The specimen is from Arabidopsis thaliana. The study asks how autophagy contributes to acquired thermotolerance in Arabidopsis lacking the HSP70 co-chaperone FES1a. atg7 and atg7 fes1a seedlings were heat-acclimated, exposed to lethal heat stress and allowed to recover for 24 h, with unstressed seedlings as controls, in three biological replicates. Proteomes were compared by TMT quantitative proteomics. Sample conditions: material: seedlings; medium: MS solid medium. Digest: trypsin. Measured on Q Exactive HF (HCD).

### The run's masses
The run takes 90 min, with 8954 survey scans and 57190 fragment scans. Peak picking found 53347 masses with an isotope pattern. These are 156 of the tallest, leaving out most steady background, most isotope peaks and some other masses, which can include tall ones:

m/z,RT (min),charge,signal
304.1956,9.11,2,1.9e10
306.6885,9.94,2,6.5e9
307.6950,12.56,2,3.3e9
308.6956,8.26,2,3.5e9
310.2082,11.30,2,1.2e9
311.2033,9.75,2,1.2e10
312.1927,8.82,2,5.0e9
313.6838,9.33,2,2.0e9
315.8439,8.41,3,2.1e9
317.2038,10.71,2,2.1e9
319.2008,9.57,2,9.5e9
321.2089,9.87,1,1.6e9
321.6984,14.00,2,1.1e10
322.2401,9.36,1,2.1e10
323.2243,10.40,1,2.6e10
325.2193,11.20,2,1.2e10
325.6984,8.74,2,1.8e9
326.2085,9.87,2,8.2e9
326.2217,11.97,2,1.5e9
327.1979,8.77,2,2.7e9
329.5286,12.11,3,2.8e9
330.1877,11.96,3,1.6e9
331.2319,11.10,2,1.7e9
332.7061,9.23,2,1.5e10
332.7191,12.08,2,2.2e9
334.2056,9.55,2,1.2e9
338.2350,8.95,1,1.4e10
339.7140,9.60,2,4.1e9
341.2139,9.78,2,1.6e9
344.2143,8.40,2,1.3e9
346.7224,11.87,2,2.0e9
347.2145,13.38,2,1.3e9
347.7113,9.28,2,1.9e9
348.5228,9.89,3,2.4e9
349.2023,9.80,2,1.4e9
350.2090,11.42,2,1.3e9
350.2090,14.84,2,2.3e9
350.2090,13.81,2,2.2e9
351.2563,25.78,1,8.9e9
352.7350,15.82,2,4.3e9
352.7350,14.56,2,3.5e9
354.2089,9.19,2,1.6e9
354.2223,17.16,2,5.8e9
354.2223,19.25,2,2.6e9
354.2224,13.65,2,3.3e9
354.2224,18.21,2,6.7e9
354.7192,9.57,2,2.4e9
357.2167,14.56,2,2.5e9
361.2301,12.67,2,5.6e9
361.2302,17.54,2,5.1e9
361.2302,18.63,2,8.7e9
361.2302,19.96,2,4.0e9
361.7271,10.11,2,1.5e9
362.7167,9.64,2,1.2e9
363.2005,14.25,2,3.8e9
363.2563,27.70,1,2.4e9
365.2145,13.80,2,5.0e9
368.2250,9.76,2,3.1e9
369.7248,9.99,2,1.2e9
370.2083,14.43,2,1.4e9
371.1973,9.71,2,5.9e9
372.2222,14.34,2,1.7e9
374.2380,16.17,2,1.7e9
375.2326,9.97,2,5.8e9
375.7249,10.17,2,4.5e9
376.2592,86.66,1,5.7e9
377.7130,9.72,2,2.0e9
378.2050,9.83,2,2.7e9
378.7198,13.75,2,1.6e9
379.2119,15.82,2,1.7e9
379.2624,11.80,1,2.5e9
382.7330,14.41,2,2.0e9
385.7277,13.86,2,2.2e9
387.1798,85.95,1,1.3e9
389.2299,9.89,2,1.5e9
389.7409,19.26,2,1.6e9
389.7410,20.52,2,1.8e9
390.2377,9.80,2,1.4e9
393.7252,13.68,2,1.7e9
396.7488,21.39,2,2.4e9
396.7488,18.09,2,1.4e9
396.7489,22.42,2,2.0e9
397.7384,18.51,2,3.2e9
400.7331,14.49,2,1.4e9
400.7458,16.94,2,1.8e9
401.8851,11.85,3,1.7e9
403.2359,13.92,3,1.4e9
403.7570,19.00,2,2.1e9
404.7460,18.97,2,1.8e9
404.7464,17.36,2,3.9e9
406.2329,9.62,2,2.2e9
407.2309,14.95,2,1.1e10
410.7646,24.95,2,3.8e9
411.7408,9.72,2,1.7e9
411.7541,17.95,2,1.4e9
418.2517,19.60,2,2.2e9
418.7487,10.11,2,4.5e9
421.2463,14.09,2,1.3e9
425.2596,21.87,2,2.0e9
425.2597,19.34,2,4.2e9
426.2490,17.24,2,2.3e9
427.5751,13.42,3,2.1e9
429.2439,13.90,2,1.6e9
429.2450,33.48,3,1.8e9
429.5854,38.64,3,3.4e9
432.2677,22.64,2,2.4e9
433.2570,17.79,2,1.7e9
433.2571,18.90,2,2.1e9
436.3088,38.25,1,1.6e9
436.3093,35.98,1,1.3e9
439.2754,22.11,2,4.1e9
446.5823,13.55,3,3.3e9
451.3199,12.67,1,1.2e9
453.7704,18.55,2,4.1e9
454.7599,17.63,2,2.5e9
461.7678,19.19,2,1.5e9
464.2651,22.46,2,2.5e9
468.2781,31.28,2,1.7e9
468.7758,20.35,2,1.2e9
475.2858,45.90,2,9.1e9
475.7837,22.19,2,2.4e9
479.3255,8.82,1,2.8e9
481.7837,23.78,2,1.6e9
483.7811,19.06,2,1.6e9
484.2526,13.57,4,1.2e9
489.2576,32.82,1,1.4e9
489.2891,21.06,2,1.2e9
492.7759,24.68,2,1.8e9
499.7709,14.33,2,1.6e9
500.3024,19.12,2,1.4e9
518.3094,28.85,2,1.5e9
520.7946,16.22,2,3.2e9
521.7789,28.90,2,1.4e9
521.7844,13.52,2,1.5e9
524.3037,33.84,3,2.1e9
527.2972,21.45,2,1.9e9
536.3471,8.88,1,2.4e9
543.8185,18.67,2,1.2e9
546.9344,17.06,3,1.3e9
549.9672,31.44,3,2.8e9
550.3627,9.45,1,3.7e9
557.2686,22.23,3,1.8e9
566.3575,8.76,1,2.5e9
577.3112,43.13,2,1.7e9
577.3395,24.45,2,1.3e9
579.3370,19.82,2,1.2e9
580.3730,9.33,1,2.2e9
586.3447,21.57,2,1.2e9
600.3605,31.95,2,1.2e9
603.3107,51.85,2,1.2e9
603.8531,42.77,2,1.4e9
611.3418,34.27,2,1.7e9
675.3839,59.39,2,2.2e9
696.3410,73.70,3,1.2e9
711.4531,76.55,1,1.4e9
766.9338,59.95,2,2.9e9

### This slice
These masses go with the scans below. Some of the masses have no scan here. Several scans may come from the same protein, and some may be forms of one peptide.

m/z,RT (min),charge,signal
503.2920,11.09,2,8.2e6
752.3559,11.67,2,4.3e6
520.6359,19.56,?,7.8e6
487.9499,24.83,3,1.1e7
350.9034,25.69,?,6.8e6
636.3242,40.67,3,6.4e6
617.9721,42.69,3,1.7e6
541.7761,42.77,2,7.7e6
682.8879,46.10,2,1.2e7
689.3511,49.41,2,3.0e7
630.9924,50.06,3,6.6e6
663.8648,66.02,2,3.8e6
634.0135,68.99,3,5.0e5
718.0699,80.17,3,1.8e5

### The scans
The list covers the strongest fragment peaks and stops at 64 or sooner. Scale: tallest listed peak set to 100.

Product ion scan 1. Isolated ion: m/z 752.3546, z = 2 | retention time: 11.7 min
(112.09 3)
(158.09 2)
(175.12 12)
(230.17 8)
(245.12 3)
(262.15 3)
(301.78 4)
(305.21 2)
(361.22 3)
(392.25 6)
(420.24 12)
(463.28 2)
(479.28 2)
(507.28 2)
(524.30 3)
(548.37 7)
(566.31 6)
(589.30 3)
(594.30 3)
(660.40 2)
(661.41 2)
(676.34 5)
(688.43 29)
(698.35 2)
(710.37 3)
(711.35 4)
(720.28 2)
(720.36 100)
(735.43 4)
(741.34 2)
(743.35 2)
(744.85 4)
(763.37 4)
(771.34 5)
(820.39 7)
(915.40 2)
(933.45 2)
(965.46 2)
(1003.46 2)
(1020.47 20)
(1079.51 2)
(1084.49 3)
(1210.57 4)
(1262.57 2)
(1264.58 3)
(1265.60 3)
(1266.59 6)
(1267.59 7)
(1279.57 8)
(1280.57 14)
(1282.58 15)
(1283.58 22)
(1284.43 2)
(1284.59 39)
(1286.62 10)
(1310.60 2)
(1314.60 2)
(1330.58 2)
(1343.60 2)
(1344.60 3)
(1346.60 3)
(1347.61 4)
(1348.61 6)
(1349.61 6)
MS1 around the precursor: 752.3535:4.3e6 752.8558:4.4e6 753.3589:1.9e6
Top hit: (tmtpro)-DSSM(ox)SSNNVSR (99%)
Source protein: 2-oxoadipate dioxygenase/decarboxylase, chloroplastic (At1g07040, Q9LMJ7)
Peak labels: 175.12 = y1, 262.15 = y2, 361.22 = y3, 589.30 = y5, 676.34 = y6, 763.37 = y7, 1084.49 = y10, 420.24 = b1, 507.28 = b2, 594.30 = b3, 741.34 = b4, 915.40 = b6, 158.09 = y1-NH3, 245.12 = y2-NH3, 933.45 = y9-CH4SO, 1020.47 = y10-CH4SO, 1265.60 = b10-CH4SO, 392.25 = a1, 479.28 = a2, 566.31 = a3, 720.36 = p-CH4SO 2+, 743.35 = p-H2O 2+, 112.09 = imm R-NH3, 305.21 = whole tag

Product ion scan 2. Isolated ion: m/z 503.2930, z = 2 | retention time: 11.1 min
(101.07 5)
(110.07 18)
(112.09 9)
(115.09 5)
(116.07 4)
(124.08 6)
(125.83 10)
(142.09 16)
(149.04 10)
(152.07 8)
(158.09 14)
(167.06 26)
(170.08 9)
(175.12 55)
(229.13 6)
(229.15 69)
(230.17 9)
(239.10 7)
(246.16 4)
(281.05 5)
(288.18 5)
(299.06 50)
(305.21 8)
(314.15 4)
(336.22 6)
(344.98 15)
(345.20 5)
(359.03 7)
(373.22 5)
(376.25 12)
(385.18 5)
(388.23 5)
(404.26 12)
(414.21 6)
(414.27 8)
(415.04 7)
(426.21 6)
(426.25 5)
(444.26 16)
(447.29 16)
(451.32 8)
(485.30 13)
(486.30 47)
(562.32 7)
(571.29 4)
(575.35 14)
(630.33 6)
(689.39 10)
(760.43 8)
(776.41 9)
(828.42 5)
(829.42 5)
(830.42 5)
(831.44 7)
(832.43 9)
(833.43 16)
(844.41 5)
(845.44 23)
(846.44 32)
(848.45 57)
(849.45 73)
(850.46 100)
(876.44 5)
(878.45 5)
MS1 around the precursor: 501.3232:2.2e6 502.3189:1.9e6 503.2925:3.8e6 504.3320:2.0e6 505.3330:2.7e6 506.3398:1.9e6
Top hit: (tmtpro)-AAQNAAR (90%)
Source protein: Protein MEI2-like 1 (ML1, Q8W4I9)
Peak labels: 175.12 = y1, 246.16 = y2, 630.33 = y6, 376.25 = b1, 447.29 = b2, 575.35 = b3, 689.39 = b4, 760.43 = b5, 158.09 = y1-NH3, 229.13 = y2-NH3, 414.21 = y4-NH3, 101.07 = imm Q, 112.09 = imm R-NH3, 305.21 = whole tag

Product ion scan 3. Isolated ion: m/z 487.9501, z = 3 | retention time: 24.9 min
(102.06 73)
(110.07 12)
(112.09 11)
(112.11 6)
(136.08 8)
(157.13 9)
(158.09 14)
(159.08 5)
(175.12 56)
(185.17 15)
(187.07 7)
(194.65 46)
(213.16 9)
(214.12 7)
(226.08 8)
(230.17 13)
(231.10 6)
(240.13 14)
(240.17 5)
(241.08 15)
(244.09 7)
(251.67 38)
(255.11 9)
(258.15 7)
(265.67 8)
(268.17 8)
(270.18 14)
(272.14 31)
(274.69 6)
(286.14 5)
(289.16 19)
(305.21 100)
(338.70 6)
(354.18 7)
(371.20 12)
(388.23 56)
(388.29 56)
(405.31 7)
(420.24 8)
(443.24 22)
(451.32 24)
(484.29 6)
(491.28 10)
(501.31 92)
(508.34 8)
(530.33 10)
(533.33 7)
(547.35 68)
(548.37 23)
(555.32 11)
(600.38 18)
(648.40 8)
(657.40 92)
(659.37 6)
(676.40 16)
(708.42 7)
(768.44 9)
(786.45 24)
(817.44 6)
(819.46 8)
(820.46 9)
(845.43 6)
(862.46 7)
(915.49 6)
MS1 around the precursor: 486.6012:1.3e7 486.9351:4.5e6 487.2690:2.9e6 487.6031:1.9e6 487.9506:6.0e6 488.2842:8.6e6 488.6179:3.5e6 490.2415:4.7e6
Top hit: (tmtpro)-EEIERLVNR (99%)
Source protein: Auxin-responsive protein (AT9943_LOCUS277, A0A7G2DNF5)
Peak labels: 175.12 = y1, 289.16 = y2, 388.23 = y3, 501.31 = y4, 158.09 = y1-NH3, 272.14 = y2-NH3, 371.20 = y3-NH3, 484.29 = y4-NH3, 102.06 = imm E, 112.09 = imm R-NH3, 305.21 = whole tag

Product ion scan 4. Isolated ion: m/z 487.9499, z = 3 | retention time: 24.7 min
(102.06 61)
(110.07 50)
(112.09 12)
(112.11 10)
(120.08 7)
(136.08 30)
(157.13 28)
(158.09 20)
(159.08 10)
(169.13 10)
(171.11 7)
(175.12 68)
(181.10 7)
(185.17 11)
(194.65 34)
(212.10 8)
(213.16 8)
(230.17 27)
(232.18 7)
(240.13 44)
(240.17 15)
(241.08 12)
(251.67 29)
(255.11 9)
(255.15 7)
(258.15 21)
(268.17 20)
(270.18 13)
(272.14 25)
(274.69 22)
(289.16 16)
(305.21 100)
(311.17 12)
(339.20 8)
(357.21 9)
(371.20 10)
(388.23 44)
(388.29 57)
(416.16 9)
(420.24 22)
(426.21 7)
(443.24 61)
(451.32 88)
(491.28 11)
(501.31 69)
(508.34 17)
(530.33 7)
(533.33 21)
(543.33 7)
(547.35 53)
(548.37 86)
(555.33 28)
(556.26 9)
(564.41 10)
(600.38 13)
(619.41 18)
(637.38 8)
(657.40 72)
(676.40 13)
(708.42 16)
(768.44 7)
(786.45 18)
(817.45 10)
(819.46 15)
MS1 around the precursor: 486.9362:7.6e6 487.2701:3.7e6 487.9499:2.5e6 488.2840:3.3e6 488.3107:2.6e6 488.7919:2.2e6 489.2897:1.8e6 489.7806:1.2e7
The same precursor as scan 3 and at about the same time. The peaks in common include scan 3's y1, y2, y3 and y4.
Top hit: (tmtpro)-EEIERLVNR (99%)
Source protein: Auxin-responsive protein (AT9943_LOCUS277, A0A7G2DNF5)
Peak labels: 175.12 = y1, 289.16 = y2, 388.23 = y3, 501.31 = y4, 158.09 = y1-NH3, 272.14 = y2-NH3, 371.20 = y3-NH3, 102.06 = imm E, 112.09 = imm R-NH3, 305.21 = whole tag

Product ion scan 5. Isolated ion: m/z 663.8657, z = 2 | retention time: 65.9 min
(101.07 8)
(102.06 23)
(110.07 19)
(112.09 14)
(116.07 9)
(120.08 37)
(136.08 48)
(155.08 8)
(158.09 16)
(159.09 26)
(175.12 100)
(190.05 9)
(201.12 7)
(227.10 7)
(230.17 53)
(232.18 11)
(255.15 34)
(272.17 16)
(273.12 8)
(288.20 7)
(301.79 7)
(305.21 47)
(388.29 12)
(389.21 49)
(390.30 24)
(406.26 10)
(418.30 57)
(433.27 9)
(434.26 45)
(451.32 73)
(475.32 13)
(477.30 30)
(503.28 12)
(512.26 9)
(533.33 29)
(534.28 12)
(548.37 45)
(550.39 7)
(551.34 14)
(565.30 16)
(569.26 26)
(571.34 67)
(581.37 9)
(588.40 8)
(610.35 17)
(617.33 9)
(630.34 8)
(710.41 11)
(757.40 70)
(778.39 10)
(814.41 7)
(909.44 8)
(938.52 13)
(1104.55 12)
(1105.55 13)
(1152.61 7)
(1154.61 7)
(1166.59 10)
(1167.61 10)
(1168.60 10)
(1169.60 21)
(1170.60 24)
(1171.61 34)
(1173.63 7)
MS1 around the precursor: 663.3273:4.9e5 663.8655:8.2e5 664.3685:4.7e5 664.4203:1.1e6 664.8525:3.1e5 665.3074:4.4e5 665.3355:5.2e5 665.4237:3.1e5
Top hit: (tmtpro)-LYELDVDR (90%)
Source protein: Protein MEI2-like 1 (ML1, Q8W4I9) (or a close relative)
Peak labels: 175.12 = y1, 389.21 = y3, 617.33 = y5, 418.30 = b1, 581.37 = b2, 710.41 = b3, 938.52 = b5, 1152.61 = b7, 158.09 = y1-NH3, 273.12 = y2-NH3, 390.30 = a1, 102.06 = imm E, 112.09 = imm R-NH3, 136.08 = imm Y, 305.21 = whole tag

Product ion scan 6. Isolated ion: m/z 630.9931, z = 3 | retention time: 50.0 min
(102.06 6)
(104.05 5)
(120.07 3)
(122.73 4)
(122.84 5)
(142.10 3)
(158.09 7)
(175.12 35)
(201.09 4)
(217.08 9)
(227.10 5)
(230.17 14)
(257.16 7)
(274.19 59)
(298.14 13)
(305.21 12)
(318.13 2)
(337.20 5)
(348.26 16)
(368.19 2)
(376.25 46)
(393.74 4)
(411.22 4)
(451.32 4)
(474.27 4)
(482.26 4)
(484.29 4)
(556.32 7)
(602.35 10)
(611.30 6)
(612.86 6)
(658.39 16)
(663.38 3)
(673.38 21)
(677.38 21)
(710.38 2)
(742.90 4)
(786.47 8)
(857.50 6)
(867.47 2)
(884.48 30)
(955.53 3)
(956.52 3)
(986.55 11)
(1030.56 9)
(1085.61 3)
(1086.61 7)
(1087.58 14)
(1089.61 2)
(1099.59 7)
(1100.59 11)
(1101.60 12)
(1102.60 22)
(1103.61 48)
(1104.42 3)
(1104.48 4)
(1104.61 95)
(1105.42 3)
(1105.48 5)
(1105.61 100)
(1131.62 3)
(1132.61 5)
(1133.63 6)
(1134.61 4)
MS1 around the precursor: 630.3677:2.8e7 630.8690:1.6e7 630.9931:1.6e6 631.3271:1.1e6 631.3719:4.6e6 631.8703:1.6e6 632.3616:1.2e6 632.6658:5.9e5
Top hit: (tmtpro)-DK(tmtpro)DGSLEMATDT (90%)
Source protein: hypothetical protein (AN1_LOCUS7394, A0A654ERL1)
Peak labels: 120.07 = y1, 484.29 = b3 2+, 556.32 = b5 2+, 612.86 = b6 2+, 677.38 = b7 2+, 742.90 = b8 2+, 102.06 = y1-H2O, 217.08 = y2-H2O, 318.13 = y3-H2O, 104.05 = imm M, 305.21 = whole tag

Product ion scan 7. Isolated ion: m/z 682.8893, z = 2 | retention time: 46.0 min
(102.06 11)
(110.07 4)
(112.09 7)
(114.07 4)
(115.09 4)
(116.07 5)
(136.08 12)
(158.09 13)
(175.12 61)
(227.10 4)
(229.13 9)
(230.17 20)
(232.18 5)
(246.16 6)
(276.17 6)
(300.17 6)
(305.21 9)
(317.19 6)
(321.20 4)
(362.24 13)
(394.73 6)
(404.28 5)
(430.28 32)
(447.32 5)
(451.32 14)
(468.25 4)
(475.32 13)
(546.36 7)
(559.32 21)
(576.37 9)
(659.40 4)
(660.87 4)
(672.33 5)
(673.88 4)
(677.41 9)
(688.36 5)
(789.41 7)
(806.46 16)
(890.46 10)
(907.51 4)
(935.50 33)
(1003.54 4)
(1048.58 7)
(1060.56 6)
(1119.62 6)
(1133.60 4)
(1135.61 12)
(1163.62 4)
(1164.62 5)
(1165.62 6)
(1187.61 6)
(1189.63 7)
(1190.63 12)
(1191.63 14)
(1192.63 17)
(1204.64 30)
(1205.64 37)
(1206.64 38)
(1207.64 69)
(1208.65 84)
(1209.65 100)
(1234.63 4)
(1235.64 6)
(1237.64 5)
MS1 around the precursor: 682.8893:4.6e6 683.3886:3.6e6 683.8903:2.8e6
Top hit: (tmtpro)-GLTTEELAAR (99%)
Source protein: Syntaxin-71 (SYP71, Q9SF29)
Peak labels: 175.12 = y1, 246.16 = y2, 317.19 = y3, 430.28 = y4, 559.32 = y5, 688.36 = y6, 789.41 = y7, 890.46 = y8, 1003.54 = y9, 362.24 = b1, 475.32 = b2, 576.37 = b3, 677.41 = b4, 806.46 = b5, 935.50 = b6, 1048.58 = b7, 1119.62 = b8, 158.09 = y1-NH3, 229.13 = y2-NH3, 300.17 = y3-NH3, 659.40 = b4-H2O, 447.32 = a2, 907.51 = a6, 673.88 = p-H2O 2+, 102.06 = imm E, 112.09 = imm R-NH3, 305.21 = whole tag

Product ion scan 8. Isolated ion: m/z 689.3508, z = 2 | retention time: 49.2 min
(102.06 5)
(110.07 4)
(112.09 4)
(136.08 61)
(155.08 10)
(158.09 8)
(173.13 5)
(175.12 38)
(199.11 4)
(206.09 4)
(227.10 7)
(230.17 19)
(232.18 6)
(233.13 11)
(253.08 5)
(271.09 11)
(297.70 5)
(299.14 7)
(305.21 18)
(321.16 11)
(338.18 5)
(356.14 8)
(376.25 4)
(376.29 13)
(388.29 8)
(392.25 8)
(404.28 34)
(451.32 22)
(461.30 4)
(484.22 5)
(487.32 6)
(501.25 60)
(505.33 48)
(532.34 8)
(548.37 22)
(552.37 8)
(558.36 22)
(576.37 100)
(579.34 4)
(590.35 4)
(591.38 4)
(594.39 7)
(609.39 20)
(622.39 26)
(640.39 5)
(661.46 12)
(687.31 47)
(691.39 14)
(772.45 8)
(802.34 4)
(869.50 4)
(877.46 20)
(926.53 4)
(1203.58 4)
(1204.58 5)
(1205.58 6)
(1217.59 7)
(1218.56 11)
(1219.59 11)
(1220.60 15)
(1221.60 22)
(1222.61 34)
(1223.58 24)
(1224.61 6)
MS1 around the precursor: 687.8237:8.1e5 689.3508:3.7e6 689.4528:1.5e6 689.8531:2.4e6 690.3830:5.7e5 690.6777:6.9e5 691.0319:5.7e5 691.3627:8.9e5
Top hit: (tmtpro)-SLADADYYR (99%)
Source protein: hypothetical protein (AN1_LOCUS7394, A0A654ERL1)
Peak labels: 175.12 = y1, 338.18 = y2, 501.25 = y3, 687.31 = y5, 802.34 = y6, 392.25 = b1, 505.33 = b2, 576.37 = b3, 691.39 = b4, 877.46 = b6, 1203.58 = b8, 158.09 = y1-NH3, 321.16 = y2-NH3, 484.22 = y3-NH3, 487.32 = b2-H2O, 558.36 = b3-H2O, 548.37 = a3, 112.09 = imm R-NH3, 136.08 = imm Y, 305.21 = whole tag, 1204.58 = b8 iso1, 1205.58 = b8 iso2

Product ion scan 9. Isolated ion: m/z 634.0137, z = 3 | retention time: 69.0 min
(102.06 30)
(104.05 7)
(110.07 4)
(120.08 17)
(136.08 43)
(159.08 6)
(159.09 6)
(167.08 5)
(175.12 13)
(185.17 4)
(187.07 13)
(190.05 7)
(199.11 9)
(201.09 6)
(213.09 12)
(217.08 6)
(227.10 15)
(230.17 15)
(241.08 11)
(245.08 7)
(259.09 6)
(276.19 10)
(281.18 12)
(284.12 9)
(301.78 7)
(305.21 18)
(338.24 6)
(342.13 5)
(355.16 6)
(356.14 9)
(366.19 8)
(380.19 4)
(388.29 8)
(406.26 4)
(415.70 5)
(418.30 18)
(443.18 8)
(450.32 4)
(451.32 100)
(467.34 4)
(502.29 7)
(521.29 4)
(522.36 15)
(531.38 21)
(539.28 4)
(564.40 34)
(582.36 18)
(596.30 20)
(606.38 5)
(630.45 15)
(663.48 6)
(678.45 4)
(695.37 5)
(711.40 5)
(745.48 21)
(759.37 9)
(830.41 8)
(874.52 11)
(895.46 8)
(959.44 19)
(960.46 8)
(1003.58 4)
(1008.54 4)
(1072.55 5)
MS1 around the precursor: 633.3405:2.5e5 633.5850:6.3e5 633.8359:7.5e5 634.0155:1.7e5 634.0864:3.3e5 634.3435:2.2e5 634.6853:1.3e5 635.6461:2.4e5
Top hit: (tmtpro)-LLVDEEGEEMK(tmtpro) (99%)
Source protein: UDP-glycosyltransferase 76E9 (UGT76E9, Q9LS21)
Peak labels: 451.32 = y1, 582.36 = y2, 711.40 = y3, 418.30 = b1, 531.38 = b2, 630.45 = b3, 745.48 = b4, 874.52 = b5, 102.06 = imm E, 104.05 = imm M, 305.21 = whole tag

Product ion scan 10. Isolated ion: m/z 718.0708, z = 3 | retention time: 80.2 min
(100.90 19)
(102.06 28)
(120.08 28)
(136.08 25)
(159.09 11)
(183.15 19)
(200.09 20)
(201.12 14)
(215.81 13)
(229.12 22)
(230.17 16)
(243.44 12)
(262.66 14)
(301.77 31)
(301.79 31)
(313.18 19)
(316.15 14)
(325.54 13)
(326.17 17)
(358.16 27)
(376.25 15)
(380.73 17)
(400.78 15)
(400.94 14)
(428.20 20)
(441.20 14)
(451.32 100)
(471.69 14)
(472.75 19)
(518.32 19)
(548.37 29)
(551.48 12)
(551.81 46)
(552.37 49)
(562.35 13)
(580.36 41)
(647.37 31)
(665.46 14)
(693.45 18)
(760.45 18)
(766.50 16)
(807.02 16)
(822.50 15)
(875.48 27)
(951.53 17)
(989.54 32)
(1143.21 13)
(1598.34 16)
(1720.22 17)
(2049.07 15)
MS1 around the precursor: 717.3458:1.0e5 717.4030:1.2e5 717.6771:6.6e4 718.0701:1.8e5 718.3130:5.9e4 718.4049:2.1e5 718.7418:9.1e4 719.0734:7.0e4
Top hit: (tmtpro)-VNELDNLVEELEK(tmtpro) (99%)
Source protein: Aspartokinase 2, chloroplastic (AK2, O23653)
Peak labels: 451.32 = y1, 580.36 = y2, 693.45 = y3, 822.50 = y4, 951.53 = y5, 518.32 = b2, 647.37 = b3, 760.45 = b4, 875.48 = b5, 989.54 = b6, 562.35 = y2-H2O, 358.16 = internal ELD, 102.06 = imm E

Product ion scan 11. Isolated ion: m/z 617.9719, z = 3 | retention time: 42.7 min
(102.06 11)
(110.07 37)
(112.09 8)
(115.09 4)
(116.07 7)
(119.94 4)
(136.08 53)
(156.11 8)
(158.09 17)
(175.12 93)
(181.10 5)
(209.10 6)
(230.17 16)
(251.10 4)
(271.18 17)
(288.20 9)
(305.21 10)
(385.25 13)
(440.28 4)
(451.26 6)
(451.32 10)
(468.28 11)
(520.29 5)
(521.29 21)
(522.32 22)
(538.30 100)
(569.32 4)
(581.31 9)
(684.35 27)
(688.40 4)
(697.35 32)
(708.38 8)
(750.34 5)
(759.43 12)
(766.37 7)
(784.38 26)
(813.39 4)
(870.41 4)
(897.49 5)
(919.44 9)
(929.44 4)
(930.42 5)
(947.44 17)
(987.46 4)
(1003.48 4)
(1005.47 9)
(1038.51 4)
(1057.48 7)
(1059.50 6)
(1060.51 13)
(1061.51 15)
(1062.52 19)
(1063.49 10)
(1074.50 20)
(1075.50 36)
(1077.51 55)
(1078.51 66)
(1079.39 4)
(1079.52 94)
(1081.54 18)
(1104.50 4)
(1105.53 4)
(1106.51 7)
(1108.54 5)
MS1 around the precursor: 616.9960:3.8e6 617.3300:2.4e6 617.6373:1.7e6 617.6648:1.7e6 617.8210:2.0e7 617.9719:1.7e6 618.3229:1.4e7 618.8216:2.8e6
Top hit: (tmtpro)-TDYEGC(cam)IADHPIR at M+1 (99%)
Source protein: Early nodulin-like protein 17 (ENODL17, Q39131)
Peak labels: 175.12 = y1, 288.20 = y2, 385.25 = y3, 522.32 = y4, 708.38 = y6, 1038.51 = y9, 521.29 = b2, 684.35 = b3, 813.39 = b4, 870.41 = b5, 158.09 = y1-NH3, 271.18 = y2-NH3, 102.06 = imm E, 110.07 = imm H, 112.09 = imm R-NH3, 136.08 = imm Y, 305.21 = whole tag

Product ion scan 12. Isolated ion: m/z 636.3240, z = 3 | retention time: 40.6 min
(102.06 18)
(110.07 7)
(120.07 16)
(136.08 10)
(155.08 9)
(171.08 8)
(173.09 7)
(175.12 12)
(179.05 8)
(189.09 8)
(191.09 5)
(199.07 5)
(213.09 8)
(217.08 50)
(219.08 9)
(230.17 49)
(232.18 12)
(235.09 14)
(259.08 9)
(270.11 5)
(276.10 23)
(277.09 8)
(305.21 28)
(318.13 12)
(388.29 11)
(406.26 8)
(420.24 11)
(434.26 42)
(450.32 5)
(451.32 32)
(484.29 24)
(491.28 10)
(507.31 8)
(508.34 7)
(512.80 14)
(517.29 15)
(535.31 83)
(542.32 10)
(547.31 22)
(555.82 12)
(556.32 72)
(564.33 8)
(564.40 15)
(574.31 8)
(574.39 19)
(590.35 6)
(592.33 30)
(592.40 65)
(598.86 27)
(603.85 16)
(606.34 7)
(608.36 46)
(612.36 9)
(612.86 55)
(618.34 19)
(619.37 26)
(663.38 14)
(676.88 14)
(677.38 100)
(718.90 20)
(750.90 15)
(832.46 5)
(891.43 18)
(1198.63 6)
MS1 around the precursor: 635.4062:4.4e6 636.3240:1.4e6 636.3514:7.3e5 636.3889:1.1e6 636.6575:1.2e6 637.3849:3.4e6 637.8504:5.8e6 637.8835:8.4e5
Against scan 6, this peptide measures about 15.99 Da heavier. Shared peaks include that scan's b3 2+, b5 2+, b6 2+, b7 2+ and y1. Shifted by that mass, divided by the ion's charge: scan 6's b8 2+ to 750.90.
Top hit: (tmtpro)-DK(tmtpro)DGSLEM(ox)ATDT (99%)
Source protein: hypothetical protein (AN1_LOCUS7394, A0A654ERL1)
Peak labels: 120.07 = y1, 235.09 = y2, 420.24 = b1, 484.29 = b3 2+, 512.80 = b4 2+, 556.32 = b5 2+, 612.86 = b6 2+, 677.38 = b7 2+, 750.90 = b8 2+, 102.06 = y1-H2O, 217.08 = y2-H2O, 318.13 = y3-H2O, 547.31 = b5-H2O 2+, 603.85 = b6-H2O 2+, 305.21 = whole tag

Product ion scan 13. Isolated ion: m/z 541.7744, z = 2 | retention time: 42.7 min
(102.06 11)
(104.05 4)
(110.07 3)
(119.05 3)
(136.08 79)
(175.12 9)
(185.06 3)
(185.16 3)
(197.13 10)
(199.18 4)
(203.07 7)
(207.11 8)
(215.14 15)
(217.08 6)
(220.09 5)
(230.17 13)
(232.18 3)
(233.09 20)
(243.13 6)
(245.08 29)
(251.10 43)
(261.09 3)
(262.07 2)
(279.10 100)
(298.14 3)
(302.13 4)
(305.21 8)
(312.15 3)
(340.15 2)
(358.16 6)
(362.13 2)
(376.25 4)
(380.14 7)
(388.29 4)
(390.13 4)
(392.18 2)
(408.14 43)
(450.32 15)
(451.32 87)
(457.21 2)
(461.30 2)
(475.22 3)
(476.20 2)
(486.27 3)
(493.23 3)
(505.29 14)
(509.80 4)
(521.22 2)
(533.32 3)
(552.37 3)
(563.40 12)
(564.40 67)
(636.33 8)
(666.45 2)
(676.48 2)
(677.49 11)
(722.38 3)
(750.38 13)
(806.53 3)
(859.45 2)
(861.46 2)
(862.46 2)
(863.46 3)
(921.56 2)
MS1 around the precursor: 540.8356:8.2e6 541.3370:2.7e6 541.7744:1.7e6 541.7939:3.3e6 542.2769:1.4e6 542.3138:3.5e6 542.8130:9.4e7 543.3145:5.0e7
Top hit: (tmtpro)-AEMNLSN (60%)
Source protein: Anaerobic nitrite reductase AHB1 (AHB1, O24520), if the peptide is right
Peak labels: 220.09 = y2, 376.25 = b1, 505.29 = b2, 636.33 = b3, 750.38 = b4, 863.46 = b5, 203.07 = y2-NH3, 722.38 = a4, 102.06 = imm E, 104.05 = imm M, 305.21 = whole tag

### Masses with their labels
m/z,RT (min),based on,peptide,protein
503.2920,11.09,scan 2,(tmtpro)-AAQNAAR,ML1
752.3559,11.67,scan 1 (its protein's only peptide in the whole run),(tmtpro)-DSSM(ox)SSNNVSR,At1g07040 (rests on one peptide)
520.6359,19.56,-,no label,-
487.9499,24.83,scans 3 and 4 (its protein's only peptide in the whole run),(tmtpro)-EEIERLVNR,Auxin-responsive protein (A0A7G2DNF5) (rests on one peptide)
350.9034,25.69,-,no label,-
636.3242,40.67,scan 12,(tmtpro)-DK(tmtpro)DGSLEM(ox)ATDT,hypothetical protein (A0A654ERL1)
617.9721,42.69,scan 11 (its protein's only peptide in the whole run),(tmtpro)-TDYEGC(cam)IADHPIR at M+1,ENODL17 (rests on one peptide)
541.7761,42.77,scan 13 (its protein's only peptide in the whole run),(tmtpro)-AEMNLSN (uncertain),"AHB1, if the peptide is right (rests on one peptide)"
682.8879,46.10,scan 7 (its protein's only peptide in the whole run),(tmtpro)-GLTTEELAAR,SYP71 (rests on one peptide)
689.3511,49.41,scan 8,(tmtpro)-SLADADYYR,hypothetical protein (A0A654ERL1)
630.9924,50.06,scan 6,(tmtpro)-DK(tmtpro)DGSLEMATDT,hypothetical protein (A0A654ERL1)
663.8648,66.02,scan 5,(tmtpro)-LYELDVDR,ML1 (or a close relative)
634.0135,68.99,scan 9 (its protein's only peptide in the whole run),(tmtpro)-LLVDEEGEEMK(tmtpro),UGT76E9 (rests on one peptide)
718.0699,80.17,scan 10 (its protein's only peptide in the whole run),(tmtpro)-VNELDNLVEELEK(tmtpro),AK2 (rests on one peptide)

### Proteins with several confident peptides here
- Scans 2 and 5: 2 peptides of Protein MEI2-like 1 (ML1, Q8W4I9). These scans cover residues 265-271 and 728-735 of its 915 residues. 1 of the peptides could also come from a close relative.
- Scans 6, 8 and 12: 2 peptides of hypothetical protein (AN1_LOCUS7394, A0A654ERL1). These scans cover residues 280-288 and 345-356 of its 356 residues.